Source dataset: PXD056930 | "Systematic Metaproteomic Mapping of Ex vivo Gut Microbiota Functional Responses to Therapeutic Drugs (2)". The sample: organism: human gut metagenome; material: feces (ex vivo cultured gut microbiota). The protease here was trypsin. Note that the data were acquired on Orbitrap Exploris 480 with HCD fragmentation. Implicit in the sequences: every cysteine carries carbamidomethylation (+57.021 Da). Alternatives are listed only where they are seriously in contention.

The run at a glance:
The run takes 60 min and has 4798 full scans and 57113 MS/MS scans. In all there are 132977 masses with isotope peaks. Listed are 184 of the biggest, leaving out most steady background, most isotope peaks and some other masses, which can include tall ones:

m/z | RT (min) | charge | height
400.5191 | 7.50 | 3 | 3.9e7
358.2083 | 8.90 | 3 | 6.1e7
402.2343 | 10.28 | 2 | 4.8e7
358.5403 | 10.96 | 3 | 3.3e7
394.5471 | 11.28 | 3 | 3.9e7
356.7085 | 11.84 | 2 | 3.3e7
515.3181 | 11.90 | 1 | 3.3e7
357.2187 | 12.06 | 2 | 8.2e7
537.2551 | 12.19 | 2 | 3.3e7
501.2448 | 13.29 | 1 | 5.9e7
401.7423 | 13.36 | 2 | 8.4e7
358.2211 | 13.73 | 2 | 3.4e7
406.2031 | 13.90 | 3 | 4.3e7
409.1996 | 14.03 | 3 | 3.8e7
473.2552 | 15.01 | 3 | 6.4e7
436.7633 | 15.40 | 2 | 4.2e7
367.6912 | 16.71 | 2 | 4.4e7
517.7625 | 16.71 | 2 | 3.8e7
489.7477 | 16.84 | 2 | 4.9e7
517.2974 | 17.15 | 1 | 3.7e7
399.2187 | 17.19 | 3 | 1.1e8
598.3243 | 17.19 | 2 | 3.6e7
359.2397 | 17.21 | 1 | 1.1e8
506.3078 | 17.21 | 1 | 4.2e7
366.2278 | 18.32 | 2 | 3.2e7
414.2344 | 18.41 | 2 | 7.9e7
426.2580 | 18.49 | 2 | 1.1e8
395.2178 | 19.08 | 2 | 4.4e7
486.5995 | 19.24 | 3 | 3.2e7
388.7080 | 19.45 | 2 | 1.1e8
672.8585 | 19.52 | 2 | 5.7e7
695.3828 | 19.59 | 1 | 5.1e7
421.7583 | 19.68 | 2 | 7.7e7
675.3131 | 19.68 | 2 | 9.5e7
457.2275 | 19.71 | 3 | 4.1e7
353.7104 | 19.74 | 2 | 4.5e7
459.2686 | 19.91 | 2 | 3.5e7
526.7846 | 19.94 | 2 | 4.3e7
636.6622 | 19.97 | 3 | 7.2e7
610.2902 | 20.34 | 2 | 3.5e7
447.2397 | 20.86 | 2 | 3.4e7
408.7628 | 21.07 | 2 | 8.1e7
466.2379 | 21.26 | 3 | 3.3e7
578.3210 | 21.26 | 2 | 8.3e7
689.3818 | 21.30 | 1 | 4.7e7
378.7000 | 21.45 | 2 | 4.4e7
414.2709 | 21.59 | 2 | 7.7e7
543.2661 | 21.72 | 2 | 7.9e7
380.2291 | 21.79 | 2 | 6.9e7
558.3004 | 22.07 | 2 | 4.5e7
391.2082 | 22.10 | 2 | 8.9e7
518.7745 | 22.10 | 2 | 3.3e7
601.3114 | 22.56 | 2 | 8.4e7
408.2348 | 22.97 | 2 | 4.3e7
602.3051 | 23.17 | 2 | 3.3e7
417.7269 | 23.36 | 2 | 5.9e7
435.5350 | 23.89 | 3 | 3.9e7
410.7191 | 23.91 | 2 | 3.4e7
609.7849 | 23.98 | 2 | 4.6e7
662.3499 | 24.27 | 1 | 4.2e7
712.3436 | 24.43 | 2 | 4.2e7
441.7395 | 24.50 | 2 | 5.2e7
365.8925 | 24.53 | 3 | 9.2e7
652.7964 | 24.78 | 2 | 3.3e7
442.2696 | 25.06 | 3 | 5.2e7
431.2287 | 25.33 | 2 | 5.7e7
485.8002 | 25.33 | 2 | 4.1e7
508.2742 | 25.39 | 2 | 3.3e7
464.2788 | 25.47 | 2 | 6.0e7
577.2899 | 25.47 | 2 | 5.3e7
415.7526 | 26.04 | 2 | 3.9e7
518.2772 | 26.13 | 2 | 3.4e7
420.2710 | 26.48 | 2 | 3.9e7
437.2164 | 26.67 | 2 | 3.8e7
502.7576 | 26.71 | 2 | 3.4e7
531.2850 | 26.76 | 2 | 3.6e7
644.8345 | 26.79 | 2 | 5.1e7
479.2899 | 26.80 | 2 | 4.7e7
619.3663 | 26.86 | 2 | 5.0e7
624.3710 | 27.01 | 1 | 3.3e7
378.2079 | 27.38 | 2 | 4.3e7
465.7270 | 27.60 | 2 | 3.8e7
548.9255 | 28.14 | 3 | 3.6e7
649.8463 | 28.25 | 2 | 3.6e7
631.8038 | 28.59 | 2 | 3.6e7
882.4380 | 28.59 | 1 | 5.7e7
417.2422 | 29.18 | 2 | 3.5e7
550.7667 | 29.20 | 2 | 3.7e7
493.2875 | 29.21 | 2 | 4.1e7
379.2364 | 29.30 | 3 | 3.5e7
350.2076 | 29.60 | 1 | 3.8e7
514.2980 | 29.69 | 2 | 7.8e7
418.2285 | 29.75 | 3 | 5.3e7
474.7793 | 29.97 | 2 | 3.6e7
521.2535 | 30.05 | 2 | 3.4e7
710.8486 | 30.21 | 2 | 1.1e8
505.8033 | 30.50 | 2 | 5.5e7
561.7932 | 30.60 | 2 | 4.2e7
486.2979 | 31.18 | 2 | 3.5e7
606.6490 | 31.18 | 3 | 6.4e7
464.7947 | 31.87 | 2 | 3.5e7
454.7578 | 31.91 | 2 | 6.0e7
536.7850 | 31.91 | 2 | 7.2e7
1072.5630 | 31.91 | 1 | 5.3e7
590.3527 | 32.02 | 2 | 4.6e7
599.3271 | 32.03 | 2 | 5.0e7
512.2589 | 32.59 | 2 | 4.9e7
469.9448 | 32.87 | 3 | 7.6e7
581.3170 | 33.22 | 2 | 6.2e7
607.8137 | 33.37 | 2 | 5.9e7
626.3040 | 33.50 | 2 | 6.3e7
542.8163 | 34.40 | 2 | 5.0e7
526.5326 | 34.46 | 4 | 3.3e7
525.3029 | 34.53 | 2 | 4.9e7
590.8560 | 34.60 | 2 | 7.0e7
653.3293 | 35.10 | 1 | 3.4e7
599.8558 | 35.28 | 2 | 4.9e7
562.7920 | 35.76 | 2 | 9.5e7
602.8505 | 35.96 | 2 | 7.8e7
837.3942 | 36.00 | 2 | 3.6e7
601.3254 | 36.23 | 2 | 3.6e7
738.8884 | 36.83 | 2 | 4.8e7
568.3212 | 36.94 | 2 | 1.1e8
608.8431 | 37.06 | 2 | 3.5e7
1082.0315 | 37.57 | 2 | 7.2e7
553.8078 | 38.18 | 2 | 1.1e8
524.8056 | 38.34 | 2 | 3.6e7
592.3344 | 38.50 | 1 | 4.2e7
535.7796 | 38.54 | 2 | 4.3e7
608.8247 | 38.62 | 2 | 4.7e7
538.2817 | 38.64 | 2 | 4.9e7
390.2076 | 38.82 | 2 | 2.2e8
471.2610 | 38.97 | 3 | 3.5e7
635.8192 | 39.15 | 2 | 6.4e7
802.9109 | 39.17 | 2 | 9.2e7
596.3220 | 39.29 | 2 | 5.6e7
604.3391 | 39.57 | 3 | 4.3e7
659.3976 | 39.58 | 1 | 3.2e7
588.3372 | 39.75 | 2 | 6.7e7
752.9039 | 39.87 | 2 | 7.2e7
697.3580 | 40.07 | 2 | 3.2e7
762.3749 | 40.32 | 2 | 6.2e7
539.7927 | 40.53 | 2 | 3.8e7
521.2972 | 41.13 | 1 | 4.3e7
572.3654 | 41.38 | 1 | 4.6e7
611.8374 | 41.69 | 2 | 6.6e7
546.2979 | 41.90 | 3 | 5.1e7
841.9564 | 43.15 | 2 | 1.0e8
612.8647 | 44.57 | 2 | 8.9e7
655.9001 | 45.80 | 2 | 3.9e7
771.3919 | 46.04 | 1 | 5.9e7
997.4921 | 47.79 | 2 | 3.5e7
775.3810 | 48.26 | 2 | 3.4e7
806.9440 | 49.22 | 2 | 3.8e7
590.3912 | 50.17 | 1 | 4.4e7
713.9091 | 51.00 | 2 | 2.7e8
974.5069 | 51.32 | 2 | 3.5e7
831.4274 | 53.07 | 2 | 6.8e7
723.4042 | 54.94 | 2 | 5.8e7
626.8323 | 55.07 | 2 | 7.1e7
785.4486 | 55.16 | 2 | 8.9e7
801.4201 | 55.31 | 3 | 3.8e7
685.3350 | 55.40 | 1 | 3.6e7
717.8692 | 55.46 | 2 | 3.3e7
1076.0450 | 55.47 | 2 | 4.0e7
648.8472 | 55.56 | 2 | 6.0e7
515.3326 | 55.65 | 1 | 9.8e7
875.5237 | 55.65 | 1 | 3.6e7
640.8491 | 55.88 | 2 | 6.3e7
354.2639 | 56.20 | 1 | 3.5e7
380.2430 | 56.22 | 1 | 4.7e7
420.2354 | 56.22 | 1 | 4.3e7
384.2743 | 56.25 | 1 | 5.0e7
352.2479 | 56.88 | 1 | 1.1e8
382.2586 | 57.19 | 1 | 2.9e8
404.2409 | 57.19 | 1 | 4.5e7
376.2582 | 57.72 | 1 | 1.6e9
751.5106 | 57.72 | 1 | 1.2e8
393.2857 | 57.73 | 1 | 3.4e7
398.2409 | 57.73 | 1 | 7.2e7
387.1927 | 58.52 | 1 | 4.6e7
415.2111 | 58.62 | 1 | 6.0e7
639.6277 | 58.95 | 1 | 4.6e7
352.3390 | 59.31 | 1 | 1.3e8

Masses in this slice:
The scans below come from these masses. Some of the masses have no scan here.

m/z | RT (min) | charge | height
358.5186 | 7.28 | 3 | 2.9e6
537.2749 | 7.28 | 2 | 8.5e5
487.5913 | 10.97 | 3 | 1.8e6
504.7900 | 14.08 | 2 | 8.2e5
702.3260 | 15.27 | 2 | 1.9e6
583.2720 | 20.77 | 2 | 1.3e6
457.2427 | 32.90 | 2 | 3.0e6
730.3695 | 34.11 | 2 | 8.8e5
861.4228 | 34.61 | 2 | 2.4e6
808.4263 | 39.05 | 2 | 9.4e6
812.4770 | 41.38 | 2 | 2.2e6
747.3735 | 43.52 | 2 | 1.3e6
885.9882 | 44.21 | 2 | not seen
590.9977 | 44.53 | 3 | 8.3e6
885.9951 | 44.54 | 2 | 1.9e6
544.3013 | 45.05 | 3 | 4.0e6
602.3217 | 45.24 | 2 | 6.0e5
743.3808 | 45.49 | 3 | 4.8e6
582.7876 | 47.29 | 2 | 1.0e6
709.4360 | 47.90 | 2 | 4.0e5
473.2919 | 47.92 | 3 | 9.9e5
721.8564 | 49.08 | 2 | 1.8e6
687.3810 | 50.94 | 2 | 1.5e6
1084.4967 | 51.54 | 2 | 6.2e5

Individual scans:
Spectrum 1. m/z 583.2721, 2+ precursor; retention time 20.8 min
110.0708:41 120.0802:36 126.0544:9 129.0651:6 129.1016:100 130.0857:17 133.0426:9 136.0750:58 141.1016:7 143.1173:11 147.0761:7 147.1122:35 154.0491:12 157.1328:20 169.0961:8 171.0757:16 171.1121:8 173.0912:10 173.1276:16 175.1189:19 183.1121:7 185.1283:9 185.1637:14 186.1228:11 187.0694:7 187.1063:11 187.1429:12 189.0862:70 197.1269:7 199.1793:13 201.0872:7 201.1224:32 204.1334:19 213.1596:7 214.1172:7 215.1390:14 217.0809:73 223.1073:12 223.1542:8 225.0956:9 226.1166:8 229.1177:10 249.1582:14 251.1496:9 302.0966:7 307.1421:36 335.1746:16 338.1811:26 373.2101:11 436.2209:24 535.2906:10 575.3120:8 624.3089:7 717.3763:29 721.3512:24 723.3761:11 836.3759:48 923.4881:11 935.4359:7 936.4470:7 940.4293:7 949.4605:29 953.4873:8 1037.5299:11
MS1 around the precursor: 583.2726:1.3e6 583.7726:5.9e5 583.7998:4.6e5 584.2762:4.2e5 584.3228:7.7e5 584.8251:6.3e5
Top candidate: SEIDGEVTMGK
Estimated probability: 0.99
Peaks accounted for: 129.10 y1-H2O, 217.08 b2, 189.09 a2, 836.38 y8, 147.11 y1, 949.46 y9, 436.22 y4, 721.35 y7, 204.13 y2, 130.09 y1-NH3, 335.17 y3, 187.11 y2-NH3, 186.12 y2-H2O, 535.29 y5, 302.10 internal DGE

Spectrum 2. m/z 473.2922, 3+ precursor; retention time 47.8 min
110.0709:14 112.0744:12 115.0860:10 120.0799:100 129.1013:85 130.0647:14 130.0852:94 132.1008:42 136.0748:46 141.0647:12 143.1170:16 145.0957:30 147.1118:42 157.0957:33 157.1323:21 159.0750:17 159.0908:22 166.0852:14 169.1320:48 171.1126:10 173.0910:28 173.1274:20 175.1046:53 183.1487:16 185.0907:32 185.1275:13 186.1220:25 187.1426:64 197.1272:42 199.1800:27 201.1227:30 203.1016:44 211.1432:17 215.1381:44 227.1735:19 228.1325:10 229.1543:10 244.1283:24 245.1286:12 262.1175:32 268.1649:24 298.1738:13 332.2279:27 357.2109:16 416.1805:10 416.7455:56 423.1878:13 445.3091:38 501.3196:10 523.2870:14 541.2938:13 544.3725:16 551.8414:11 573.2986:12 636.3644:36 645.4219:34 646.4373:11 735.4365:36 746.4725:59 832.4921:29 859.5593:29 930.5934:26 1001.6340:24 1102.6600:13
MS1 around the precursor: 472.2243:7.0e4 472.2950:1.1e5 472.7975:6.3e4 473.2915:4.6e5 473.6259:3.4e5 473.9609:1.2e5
Top candidate: TTLTAAITKVLASK
Estimated probability: 0.99
Peaks accounted for: 130.09 y1-NH3, 129.10 y1-H2O, 746.47 y7, 175.10 a2, 203.10 b2, 147.11 y1, 645.42 y6, 185.09 b2-H2O, 201.12 y4-NH3++, 859.56 y8, 930.59 y9, 1001.63 y10, 244.13 internal TAA, 357.21 internal LTAA, 298.17 b3-H2O, 541.29 b6-H2O, 551.84 y11++, 501.32 y10++

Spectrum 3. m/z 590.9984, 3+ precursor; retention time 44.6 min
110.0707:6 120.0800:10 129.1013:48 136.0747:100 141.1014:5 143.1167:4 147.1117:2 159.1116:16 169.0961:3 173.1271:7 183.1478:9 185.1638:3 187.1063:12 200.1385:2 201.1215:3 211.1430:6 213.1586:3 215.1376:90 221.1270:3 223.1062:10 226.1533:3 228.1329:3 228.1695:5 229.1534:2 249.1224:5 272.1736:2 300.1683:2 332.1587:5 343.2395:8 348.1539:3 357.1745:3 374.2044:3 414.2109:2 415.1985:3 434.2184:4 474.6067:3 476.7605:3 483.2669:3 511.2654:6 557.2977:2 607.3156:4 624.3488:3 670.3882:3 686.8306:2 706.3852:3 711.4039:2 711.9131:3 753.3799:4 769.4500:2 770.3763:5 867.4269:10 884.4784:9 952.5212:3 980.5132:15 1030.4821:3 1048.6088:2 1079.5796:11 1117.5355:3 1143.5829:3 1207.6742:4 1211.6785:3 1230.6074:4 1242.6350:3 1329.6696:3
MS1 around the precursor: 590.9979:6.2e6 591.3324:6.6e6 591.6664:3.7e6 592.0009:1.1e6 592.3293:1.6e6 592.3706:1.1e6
Top candidate: VSYPIYHIENIVKPV
Estimated probability: 0.99
Peaks accounted for: 136.07 imm. Y, 215.14 y2, 159.11 a2, 187.11 b2, 183.15 internal PI-CO, 343.24 y3, 511.27 internal PIYH, 211.14 internal PI, 110.07 imm. H, 332.16 b3-H2O, 228.17 internal VK, 169.10 b2-H2O, 624.35 internal PIYHI, 374.20 internal YPI, 1329.67 b11, 474.61 y12+++, 213.16 internal IV, 1211.68 y10, 226.15 internal KP, 357.17 internal IEN, 185.16 internal IV-CO, 348.15 internal SYP, 228.13 internal NI, 200.14 internal NI-CO, 1048.61 y9, 414.21 internal IYH, 711.40 y12++

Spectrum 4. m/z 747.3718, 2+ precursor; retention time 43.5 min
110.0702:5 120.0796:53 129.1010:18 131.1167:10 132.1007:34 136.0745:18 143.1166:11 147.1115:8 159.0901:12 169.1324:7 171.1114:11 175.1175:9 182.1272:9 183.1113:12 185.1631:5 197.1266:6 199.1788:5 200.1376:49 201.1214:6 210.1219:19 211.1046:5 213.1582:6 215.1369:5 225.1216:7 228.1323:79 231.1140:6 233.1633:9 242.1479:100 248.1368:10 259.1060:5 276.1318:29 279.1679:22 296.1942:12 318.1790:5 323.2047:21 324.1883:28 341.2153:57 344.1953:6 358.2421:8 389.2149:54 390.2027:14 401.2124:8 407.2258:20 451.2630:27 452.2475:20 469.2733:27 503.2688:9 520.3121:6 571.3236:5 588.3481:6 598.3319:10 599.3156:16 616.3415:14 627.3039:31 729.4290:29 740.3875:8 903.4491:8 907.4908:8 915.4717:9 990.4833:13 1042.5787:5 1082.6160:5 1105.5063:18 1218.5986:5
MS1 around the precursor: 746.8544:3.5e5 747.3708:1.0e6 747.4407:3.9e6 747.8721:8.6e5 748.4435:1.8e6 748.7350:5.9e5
Top candidate: AGFLDSYIPEPER
Estimated probability: 0.99
Peaks accounted for: 389.21 b4, 120.08 imm. F, 627.30 y5, 276.13 b3, 136.07 imm. Y, 1105.51 y9, 990.48 y8, 248.14 a3, 175.12 y1, 401.21 y3, 740.39 y6, 903.45 y7, 1218.60 y10, 318.18 internal GFL

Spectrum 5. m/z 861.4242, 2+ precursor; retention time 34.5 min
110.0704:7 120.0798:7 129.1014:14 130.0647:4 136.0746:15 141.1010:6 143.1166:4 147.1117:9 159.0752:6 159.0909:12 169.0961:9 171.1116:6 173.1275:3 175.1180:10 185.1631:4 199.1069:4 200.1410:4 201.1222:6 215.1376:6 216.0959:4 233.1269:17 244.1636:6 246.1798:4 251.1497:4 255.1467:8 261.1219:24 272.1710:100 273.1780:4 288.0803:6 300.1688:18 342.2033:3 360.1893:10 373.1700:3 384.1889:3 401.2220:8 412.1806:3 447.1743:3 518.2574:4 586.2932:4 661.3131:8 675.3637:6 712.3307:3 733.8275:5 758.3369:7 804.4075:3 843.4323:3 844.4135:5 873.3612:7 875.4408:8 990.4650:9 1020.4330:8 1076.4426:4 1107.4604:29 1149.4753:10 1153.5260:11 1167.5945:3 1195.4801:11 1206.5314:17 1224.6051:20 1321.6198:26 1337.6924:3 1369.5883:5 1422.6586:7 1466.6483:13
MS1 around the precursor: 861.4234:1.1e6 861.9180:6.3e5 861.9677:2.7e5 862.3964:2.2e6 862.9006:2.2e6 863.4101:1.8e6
Top candidate: WLTPAYDAETQAEVK
Estimated probability: 0.99
Peaks accounted for: 272.17 a2, 1321.62 y12, 300.17 b2, 136.07 imm. Y, 129.10 y1-H2O, 159.09 imm. W, 1153.53 y10, 990.47 y9, 169.10 internal PA, 147.11 y1, 875.44 y8, 661.31 y12++, 1422.66 y13, 215.14 internal LT, 141.10 internal PA-CO, 675.36 y6, 171.11 internal TP-CO, 246.18 y2, 199.11 internal TP, 804.41 y7

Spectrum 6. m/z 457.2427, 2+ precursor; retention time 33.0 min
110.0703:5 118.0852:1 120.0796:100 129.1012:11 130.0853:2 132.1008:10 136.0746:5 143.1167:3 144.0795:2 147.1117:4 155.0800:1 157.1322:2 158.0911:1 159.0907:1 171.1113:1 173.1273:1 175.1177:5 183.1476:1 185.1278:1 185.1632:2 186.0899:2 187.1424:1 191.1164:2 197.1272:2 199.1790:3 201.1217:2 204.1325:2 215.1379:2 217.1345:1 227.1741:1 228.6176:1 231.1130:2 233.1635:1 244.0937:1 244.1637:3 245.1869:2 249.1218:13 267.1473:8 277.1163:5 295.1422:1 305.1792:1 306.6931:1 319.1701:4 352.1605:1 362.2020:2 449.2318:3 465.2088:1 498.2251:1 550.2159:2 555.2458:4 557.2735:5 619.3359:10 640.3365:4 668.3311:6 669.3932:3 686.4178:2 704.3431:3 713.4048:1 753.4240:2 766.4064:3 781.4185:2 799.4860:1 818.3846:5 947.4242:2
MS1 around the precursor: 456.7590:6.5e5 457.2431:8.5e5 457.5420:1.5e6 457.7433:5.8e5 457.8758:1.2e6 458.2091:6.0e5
Top candidate: FFGLSGTGK
Estimated probability: 0.98
Peaks accounted for: 120.08 imm. F, 129.10 y1-H2O, 619.34 y7, 267.15 a2, 147.11 y1, 143.12 internal GL-CO, 449.23 y5, 766.41 y8, 204.13 y2, 130.09 y1-NH3, 201.12 internal LS, 362.20 y4, 295.14 b2, 171.11 internal GL, 305.18 y3, 173.13 internal LS-CO, 352.16 b3

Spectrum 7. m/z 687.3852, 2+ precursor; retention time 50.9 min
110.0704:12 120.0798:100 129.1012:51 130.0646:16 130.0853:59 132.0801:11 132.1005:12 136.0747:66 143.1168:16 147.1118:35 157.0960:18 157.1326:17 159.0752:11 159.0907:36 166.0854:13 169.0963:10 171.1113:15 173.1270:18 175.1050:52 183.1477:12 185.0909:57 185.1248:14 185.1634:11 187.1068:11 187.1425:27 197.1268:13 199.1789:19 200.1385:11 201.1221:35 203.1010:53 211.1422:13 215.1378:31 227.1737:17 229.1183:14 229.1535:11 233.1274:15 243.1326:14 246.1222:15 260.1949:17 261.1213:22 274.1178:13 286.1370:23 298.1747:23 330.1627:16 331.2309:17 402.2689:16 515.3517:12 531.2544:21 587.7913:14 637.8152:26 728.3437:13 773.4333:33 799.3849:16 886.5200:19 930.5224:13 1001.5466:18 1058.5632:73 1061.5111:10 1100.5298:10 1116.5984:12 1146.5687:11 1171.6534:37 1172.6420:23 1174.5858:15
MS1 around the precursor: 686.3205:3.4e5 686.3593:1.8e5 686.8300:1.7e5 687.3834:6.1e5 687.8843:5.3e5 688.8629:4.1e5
Top candidate: TTLGDIEELAALK
Estimated probability: 0.90
Peaks accounted for: 1058.56 y10, 130.09 y1-NH3, 185.09 b2-H2O, 203.10 b2, 175.11 a2, 129.10 y1-H2O, 1171.65 y11, 147.11 y1, 773.43 y7, 298.17 b3-H2O, 286.14 internal LGD, 886.52 y8, 1001.55 y9, 260.19 y2, 331.23 y3, 402.27 y4, 515.35 y5

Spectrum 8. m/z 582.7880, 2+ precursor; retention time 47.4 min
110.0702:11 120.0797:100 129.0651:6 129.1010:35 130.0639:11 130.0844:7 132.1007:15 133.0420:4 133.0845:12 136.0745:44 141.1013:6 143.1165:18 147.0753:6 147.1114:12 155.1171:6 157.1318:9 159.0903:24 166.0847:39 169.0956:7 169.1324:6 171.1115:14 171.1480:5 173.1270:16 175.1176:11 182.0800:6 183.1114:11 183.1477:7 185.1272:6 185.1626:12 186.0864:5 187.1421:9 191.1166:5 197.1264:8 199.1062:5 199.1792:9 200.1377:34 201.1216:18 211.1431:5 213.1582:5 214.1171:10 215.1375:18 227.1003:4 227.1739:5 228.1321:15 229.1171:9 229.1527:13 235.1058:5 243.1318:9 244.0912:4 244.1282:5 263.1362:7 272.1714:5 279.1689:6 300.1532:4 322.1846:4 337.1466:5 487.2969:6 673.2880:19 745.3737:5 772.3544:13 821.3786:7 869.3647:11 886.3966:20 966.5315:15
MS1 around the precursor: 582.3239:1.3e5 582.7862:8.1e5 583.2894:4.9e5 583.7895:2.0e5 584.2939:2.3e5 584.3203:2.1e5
Top candidate: KDDQWVNIF
Estimated probability: 0.98
Peaks accounted for: 120.08 imm. F, 166.08 y1, 159.09 imm. W, 886.40 b7, 673.29 b5, 772.35 b6, 869.36 b7-NH3, 279.17 y2, 337.15 b5++, 244.13 b2, 235.11 b4-H2O++, 227.10 b2-NH3

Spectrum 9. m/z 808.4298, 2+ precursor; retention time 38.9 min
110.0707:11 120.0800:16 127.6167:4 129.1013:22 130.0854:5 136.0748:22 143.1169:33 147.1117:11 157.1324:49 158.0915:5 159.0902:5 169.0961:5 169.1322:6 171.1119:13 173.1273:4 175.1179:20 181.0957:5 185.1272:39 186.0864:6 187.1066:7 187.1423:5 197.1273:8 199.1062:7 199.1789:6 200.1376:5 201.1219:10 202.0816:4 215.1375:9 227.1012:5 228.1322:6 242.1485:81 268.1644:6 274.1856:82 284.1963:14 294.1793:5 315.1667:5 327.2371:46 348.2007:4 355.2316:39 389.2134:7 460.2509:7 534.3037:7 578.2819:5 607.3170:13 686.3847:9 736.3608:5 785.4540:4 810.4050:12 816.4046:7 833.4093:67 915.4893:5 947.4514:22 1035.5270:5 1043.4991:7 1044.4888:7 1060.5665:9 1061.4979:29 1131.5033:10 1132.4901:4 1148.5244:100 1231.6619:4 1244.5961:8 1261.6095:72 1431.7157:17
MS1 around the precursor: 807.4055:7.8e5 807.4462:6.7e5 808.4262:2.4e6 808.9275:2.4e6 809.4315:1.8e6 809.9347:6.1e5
Top candidate: AIGIISNNPEFADVR
Estimated probability: 0.99
Peaks accounted for: 1148.52 y10, 274.19 y2, 242.15 b3, 1261.61 y11, 833.41 y7, 157.13 a2, 327.24 a4, 185.13 b2, 355.23 b4, 143.12 internal IG-CO, 1061.50 y9, 947.45 y8, 175.12 y1, 1431.72 y13, 120.08 imm. F, 284.20 internal IGI, 607.32 y5, 171.11 internal IG, 1131.50 y10-NH3, 201.12 internal IS, 199.11 internal PE-CO, 389.21 y3, 460.25 y4, 315.17 internal ISN, 227.10 internal PE, 736.36 y6, 158.09 y1-NH3, 202.08 internal SN, 173.13 internal IS-CO

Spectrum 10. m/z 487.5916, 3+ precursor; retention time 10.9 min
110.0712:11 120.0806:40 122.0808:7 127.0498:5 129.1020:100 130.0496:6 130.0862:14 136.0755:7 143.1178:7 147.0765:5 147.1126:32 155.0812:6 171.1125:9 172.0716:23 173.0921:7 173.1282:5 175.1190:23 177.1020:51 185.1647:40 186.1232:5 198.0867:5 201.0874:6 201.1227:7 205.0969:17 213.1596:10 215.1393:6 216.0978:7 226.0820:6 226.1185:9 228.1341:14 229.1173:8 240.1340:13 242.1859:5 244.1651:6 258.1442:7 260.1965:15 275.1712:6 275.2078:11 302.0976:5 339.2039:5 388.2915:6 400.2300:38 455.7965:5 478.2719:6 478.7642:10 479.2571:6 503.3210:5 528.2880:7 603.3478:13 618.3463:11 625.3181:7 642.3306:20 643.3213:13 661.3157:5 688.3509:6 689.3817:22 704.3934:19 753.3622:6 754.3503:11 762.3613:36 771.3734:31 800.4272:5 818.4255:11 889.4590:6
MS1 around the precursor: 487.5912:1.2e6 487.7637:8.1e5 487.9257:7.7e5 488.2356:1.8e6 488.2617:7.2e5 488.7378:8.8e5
Top candidate: EKVSQAEADDIKK
Estimated probability: 0.99
Peaks accounted for: 129.10 y1-H2O, 147.11 y1, 689.38 y6, 130.09 y1-NH3, 240.13 b2-H2O, 818.43 y7, 275.21 y2, 618.35 y5, 258.14 b2, 889.46 y8, 388.29 y3, 339.20 b3-H2O, 503.32 y4

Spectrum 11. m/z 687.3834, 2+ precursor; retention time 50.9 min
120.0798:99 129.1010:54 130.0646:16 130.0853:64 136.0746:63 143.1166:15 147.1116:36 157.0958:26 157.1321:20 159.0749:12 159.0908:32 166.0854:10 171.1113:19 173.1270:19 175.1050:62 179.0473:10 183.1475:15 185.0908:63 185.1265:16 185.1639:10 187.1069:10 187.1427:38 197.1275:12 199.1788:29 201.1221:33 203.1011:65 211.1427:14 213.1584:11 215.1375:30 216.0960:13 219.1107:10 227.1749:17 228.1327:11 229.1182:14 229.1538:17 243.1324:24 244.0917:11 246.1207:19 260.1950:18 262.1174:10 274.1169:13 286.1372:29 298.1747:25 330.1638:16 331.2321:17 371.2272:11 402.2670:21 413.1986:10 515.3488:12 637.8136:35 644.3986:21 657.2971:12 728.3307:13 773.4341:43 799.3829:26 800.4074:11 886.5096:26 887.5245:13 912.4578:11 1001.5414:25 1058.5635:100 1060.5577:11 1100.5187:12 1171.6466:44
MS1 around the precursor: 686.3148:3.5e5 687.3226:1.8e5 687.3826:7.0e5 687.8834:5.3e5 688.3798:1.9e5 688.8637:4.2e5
The same precursor as scan 7 and at about the same time. Recurring here: scan 7's y3, y4, y5, y7, y8, y9, y10 and y11.
Top candidate: TTLGDIEELAALK
Estimated probability: 0.99
Peaks accounted for: 1058.56 y10, 203.10 b2, 130.09 y1-NH3, 185.09 b2-H2O, 175.11 a2, 129.10 y1-H2O, 1171.65 y11, 773.43 y7, 147.11 y1, 286.14 internal LGD, 886.51 y8, 1001.54 y9, 298.17 b3-H2O, 402.27 y4, 644.40 y6, 260.20 y2, 331.23 y3, 515.35 y5

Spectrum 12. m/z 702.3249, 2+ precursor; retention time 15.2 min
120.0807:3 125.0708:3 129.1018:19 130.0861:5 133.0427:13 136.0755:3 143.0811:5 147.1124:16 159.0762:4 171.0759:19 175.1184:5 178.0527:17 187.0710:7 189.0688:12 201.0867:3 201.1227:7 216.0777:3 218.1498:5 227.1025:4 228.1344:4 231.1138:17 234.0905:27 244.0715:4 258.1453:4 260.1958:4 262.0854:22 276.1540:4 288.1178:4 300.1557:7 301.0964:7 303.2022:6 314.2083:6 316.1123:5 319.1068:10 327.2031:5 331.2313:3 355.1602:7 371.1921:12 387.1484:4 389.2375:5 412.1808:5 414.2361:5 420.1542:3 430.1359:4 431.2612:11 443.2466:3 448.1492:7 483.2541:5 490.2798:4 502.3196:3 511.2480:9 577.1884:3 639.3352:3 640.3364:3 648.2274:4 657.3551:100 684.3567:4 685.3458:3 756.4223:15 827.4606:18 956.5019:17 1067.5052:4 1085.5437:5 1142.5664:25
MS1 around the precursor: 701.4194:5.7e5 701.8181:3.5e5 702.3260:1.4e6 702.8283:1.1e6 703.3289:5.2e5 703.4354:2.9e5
Top candidate: CTGEEAVPEQGVK
Estimated probability: 0.99
Peaks accounted for: 657.36 y6, 234.09 a2, 1142.57 y11, 262.09 b2, 129.10 y1-H2O, 827.46 y8, 956.50 y9, 147.11 y1, 756.42 y7, 133.04 a1, 431.26 y4, 319.11 b3, 511.25 internal PEQGV, 300.16 internal EAV, 187.07 internal GE, 355.16 internal PEQ, 448.15 b4, 301.10 b3-H2O, 303.20 y3, 412.18 internal PEQG, 1085.54 y10, 130.09 y1-NH3, 414.24 y8++, 316.11 internal GEE, 244.07 b2-H2O, 648.23 b6, 227.10 internal PE, 288.12 internal TGE, 387.15 internal GEEA, 159.08 internal TG, 430.14 b4-H2O, 577.19 b5, 420.15 a4, 201.09 internal EA

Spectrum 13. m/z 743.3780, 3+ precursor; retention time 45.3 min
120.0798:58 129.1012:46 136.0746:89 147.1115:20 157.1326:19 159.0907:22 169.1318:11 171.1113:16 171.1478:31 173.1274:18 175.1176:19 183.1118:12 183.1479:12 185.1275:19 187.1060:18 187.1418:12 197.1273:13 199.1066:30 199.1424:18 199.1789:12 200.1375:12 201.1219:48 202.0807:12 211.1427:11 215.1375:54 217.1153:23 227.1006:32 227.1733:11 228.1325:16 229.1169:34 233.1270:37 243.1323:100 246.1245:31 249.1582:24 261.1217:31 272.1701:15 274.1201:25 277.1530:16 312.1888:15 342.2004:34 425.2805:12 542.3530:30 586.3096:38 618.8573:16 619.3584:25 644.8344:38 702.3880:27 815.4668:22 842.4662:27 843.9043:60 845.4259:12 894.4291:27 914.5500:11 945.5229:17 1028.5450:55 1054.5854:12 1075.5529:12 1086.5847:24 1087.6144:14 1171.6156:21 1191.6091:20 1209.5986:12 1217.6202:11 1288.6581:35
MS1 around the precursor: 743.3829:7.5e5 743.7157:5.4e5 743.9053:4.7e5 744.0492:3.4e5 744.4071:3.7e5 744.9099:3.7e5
Top candidate: LEVVTPEENMGDVIGDLNKR
Estimated probability: 0.99
Peaks accounted for: 243.13 b2, 843.90 y15++, 215.14 a2, 342.20 b3, 702.39 y6, 894.43 y16++, 1086.58 y10, 815.47 y7, 175.12 y1, 1217.62 y11

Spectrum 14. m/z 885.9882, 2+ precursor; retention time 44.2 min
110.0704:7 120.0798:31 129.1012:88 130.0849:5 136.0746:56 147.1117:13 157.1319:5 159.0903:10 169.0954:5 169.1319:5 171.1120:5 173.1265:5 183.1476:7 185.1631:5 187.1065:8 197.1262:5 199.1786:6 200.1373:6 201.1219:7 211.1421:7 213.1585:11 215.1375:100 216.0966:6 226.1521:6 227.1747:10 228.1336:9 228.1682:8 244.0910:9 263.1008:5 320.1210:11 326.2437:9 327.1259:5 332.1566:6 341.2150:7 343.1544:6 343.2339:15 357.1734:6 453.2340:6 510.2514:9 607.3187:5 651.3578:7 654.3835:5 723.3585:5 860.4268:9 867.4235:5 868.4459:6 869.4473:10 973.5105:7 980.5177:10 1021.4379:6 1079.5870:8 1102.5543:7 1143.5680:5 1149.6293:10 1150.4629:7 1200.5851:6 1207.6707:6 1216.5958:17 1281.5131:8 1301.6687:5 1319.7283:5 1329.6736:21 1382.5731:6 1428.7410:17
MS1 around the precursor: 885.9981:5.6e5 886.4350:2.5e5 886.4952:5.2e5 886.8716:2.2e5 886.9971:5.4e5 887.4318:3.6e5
Same neutral mass as scan 3, at another charge and at about the same time. The peaks in common include that scan's b2, b11, y2 and y3.
Top candidate: VSYPIYHIENIVKPV
Estimated probability: 0.99
Peaks accounted for: 215.14 y2, 136.07 imm. Y, 1329.67 b11, 1428.74 b12, 1216.60 b10, 343.23 y3, 860.43 b7, 187.11 b2, 110.07 imm. H, 973.51 b8, 1102.55 b9, 332.16 b3-H2O, 357.17 internal IEN, 169.10 b2-H2O, 197.13 y2-H2O, 723.36 b6

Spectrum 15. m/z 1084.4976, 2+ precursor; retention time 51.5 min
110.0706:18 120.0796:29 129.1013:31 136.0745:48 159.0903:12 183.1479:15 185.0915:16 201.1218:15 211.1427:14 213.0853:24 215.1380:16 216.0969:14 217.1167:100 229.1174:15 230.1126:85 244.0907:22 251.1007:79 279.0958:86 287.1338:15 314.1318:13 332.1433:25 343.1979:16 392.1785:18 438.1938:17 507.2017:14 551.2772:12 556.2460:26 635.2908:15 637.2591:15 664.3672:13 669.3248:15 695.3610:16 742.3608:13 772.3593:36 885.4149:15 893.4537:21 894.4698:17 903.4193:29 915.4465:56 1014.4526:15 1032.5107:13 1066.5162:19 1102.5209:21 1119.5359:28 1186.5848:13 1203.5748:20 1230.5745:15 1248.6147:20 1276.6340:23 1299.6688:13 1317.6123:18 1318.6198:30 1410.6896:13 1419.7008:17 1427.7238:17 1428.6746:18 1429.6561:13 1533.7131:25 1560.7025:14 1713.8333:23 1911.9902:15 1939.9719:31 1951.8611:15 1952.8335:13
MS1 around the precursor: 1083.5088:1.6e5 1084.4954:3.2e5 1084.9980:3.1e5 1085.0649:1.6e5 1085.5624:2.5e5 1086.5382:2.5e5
Top candidate: DYIDQNTAQSFLHFGVDPT
Estimated probability: 0.99
Peaks accounted for: 217.12 y2, 279.10 b2, 251.10 a2, 136.07 imm. Y, 772.36 y7, 1318.62 y12, 120.08 imm. F, 1119.54 y10, 1533.71 b13, 332.14 y3, 213.09 internal DP, 244.09 internal DQ, 110.07 imm. H, 392.18 b3, 1419.70 y13, 185.09 internal DP-CO, 229.12 internal ID, 287.13 internal NTA, 635.29 y6, 201.12 internal ID-CO, 1230.57 y11-NH3, 1951.86 b17, 507.20 b4, 216.10 internal NT, 1032.51 y9, 314.13 y3-H2O, 551.28 y10-H2O++

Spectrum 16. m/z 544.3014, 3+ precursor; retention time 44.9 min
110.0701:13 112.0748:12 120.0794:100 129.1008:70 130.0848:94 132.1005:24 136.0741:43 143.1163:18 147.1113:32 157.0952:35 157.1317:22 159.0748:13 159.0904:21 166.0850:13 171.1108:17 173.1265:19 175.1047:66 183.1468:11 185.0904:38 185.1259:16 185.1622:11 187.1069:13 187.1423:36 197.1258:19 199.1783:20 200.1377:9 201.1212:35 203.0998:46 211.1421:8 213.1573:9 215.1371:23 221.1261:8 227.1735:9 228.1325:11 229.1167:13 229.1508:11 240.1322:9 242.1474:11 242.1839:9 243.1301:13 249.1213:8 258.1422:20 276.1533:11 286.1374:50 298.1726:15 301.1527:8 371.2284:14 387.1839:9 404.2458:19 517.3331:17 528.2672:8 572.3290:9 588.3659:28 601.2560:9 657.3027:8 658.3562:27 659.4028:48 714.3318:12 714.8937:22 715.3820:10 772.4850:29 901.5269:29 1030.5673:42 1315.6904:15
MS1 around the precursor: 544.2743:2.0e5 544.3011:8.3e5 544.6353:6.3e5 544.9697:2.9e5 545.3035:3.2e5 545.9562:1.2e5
Compared with scan 7, this peptide measures about 257.13 Da heavier. The peaks in common include that scan's b2 and y1. Shifted by that mass: that scan's y2 to 517.33 (y4 here), y3 to 588.37 (y5 here), y4 to 659.40 (y6 here), y5 to 772.49 (y7 here), y7 to 1030.57 (y9 here).
Top candidate: TTLGDIEELAALKEK
Estimated probability: 0.99
Peaks accounted for: 130.08 y1-NH3, 129.10 y1-H2O, 175.10 a2, 286.14 internal LGD, 659.40 y6, 203.10 b2, 1030.57 y9, 185.09 b2-H2O, 187.14 internal TL-CO, 201.12 internal DI-CO, 147.11 y1, 901.53 y8, 772.49 y7, 588.37 y5, 658.36 y12++, 215.14 internal TL, 157.13 internal LA-CO, 714.89 y13++, 258.14 y2-H2O, 404.25 y3, 197.13 internal TL-H2O, 143.12 internal LG-CO, 517.33 y4, 171.11 internal LG, 185.13 internal LA, 1315.69 y12, 298.17 b3-H2O, 371.23 internal LKE, 229.12 internal DI, 243.13 internal IE, 276.15 y2, 572.33 y10++, 387.18 internal TLGD, 242.18 internal LK

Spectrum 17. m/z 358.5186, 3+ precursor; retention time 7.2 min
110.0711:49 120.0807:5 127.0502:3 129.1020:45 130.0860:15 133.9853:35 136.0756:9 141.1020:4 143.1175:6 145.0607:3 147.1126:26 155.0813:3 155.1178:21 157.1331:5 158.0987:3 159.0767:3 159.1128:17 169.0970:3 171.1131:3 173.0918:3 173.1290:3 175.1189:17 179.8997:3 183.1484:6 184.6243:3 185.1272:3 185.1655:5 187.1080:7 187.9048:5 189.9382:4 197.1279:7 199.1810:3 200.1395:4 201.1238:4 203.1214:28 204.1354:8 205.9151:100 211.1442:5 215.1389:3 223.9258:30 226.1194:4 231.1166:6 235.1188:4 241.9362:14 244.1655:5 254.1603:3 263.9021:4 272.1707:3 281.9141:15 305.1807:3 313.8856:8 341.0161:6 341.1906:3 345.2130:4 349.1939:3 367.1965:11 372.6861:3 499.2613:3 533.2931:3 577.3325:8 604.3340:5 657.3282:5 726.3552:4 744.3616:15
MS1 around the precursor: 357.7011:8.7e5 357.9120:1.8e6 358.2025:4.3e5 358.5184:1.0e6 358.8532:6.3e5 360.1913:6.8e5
Top candidate: VMVSGTGHTGK
Estimated probability: 0.99
Peaks accounted for: 110.07 imm. H, 129.10 y1-H2O, 203.12 a2, 147.11 y1, 744.36 y8, 130.09 y1-NH3, 204.14 y2, 187.11 y2-NH3, 231.12 b2, 657.33 y7, 726.36 y8-H2O, 499.26 y5, 372.69 y8++, 305.18 y3

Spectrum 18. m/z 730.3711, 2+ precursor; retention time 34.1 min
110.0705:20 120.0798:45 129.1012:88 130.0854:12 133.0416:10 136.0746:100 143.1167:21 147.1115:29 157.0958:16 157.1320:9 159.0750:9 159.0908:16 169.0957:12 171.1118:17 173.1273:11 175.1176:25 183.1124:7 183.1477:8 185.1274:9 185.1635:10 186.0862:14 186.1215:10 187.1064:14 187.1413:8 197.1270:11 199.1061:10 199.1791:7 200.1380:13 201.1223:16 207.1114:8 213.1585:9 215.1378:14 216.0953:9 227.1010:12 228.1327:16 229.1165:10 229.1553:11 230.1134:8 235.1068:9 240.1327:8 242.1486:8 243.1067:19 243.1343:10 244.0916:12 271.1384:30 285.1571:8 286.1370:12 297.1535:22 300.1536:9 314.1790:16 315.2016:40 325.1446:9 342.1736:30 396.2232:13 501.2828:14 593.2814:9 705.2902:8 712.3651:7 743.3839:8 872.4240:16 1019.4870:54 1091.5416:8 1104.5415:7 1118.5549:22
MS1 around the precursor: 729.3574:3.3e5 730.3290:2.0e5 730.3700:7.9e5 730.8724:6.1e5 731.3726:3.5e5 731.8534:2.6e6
Top candidate: VGNAVFEQNWPAK
Estimated probability: 0.99
Peaks accounted for: 129.10 a2, 1019.49 y8, 120.08 imm. F, 315.20 y3, 342.17 b4, 271.14 b3, 147.11 y1, 1118.55 y9, 143.12 internal AV-CO, 243.11 internal QN, 171.11 internal AV, 159.09 imm. W, 314.18 a4, 157.10 b2, 872.42 y7, 201.12 y2-NH3, 186.09 internal NA, 501.28 y4, 200.14 y2-H2O, 130.09 y1-NH3, 169.10 internal PA, 325.14 b4-NH3, 743.38 y6

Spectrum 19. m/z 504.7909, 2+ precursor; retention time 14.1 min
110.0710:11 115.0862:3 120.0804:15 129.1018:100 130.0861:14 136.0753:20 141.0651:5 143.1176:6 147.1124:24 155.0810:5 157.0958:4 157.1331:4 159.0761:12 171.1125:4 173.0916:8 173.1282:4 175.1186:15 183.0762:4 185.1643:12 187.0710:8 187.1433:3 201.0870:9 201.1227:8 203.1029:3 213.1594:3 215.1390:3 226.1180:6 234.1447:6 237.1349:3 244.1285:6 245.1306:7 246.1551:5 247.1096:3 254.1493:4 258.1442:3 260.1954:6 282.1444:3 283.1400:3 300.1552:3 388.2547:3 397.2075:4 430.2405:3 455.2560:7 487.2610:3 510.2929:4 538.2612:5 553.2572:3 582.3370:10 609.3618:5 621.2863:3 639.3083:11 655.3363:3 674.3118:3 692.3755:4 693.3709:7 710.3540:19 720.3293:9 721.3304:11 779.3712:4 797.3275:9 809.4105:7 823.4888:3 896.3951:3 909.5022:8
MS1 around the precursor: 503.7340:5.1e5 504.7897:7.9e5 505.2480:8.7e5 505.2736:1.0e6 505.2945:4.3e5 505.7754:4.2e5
Top candidate: VGDKVIYSK
Estimated probability: 0.99
Peaks accounted for: 129.10 a2, 147.11 y1, 136.08 imm. Y, 130.09 y1-NH3, 909.50 y8, 455.26 y8++, 234.14 y2, 244.13 a3, 609.36 y5, 510.29 y4, 397.21 y3, 157.10 b2

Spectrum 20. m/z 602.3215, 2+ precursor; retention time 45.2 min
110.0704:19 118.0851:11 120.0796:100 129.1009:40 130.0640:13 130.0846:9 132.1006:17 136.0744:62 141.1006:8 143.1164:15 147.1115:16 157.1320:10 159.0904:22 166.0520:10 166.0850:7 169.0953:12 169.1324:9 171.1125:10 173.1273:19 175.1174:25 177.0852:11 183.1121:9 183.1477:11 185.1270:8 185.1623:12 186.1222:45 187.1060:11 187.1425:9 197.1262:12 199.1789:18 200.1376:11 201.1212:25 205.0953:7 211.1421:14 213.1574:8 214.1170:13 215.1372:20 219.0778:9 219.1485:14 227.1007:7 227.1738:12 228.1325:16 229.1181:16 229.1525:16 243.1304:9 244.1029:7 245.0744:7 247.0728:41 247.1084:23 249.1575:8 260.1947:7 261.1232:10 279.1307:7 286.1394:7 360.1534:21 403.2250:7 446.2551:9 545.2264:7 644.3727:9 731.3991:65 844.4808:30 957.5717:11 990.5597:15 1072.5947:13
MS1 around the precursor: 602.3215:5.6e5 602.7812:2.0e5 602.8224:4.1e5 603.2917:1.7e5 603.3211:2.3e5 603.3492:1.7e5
Top candidate: MDLISQIVER
Estimated probability: 0.99
Peaks accounted for: 731.40 y6, 247.07 b2, 844.48 y7, 175.12 y1, 360.15 b3, 1072.59 y9, 957.57 y8, 644.37 y5, 219.08 a2, 403.23 y3

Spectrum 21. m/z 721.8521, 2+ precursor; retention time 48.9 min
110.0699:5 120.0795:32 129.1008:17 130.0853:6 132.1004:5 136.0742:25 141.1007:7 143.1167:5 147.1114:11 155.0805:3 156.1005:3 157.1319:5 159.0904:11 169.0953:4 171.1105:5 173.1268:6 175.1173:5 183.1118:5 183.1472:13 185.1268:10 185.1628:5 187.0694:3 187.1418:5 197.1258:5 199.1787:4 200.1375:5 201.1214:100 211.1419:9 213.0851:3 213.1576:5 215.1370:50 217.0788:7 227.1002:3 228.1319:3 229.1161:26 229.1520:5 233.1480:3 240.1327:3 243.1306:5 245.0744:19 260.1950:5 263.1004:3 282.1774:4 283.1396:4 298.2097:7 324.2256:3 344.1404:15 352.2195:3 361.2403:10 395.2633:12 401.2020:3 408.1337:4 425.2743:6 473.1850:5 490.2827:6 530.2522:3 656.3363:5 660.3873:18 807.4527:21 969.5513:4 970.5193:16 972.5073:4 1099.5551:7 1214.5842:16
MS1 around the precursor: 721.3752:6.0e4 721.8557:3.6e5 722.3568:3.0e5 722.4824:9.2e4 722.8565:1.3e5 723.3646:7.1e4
Top candidate: unidentified

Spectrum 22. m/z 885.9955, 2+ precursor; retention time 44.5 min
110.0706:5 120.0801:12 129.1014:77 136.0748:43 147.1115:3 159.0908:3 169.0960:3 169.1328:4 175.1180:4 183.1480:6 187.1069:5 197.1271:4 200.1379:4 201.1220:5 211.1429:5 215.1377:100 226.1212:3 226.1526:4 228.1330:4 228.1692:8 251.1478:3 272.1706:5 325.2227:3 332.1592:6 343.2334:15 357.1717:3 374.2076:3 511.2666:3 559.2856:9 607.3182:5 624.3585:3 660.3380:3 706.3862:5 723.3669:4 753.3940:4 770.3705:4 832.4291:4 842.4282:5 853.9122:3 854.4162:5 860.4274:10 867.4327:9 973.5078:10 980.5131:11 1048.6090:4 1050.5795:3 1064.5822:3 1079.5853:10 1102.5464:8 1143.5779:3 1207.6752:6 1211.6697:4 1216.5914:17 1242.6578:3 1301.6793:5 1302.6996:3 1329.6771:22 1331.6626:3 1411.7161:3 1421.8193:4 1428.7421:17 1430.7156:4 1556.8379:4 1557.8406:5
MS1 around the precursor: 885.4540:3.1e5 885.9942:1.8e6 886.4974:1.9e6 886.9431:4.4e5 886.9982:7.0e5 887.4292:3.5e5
Same neutral mass as scan 3, at another charge and at about the same time. The peaks in common include that scan's b2, b11, y2, y3, y9 and y10.
Top candidate: VSYPIYHIENIVKPV
Estimated probability: 0.99
Peaks accounted for: 215.14 y2, 136.07 imm. Y, 1329.68 b11, 1216.59 b10, 1428.74 b12, 343.23 y3, 973.51 b8, 860.43 b7, 228.17 internal VK, 1102.55 b9, 332.16 b3-H2O, 183.15 internal PI-CO, 187.11 b2, 211.14 internal PI, 110.07 imm. H, 1301.68 a11, 1557.84 b13 13C, 1421.82 y12, 1556.84 b13, 228.13 internal NI, 226.15 internal KP, 1211.67 y10, 197.13 y2-H2O, 832.43 a7, 1048.61 y9, 723.37 b6, 200.14 internal NI-CO, 511.27 internal PIYH, 357.17 internal IEN, 325.22 y3-H2O, 374.21 internal YPI, 1411.72 b12-NH3, 169.10 b2-H2O, 251.15 internal HI

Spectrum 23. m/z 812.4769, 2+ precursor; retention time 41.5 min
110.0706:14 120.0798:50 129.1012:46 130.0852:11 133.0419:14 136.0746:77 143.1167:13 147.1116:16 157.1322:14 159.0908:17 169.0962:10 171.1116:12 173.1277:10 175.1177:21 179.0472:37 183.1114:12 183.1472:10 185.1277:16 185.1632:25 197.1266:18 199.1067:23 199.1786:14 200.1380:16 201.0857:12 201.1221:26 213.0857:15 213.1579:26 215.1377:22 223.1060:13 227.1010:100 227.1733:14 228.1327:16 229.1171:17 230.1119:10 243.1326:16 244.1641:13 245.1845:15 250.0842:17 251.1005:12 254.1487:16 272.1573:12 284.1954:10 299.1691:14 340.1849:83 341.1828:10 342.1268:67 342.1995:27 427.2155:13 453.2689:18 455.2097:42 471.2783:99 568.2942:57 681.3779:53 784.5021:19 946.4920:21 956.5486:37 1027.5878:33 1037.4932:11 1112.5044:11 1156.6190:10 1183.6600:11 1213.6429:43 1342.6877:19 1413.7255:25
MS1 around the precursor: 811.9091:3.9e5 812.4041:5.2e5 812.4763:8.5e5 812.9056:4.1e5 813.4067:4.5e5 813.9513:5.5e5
Top candidate: unassigned

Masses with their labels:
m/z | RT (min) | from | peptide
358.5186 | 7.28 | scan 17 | VMVSGTGHTGK
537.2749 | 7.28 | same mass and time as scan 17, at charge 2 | VMVSGTGHTGK
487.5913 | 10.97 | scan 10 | EKVSQAEADDIKK
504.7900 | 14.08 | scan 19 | VGDKVIYSK
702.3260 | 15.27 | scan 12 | CTGEEAVPEQGVK
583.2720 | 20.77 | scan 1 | SEIDGEVTMGK
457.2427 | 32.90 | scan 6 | FFGLSGTGK
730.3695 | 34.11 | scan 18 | VGNAVFEQNWPAK
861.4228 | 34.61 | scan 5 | WLTPAYDAETQAEVK
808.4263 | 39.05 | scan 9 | AIGIISNNPEFADVR
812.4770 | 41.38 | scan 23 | not assigned
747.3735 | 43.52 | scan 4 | AGFLDSYIPEPER
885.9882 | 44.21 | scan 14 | VSYPIYHIENIVKPV
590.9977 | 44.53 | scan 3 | VSYPIYHIENIVKPV
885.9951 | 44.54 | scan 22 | VSYPIYHIENIVKPV
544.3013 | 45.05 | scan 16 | TTLGDIEELAALKEK
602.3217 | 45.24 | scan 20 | MDLISQIVER
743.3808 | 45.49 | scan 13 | LEVVTPEENMGDVIGDLNKR
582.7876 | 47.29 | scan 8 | KDDQWVNIF
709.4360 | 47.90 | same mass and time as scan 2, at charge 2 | TTLTAAITKVLASK
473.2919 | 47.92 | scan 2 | TTLTAAITKVLASK
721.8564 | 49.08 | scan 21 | not assigned
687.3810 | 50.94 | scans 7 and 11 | TTLGDIEELAALK
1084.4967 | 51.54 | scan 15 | DYIDQNTAQSFLHFGVDPT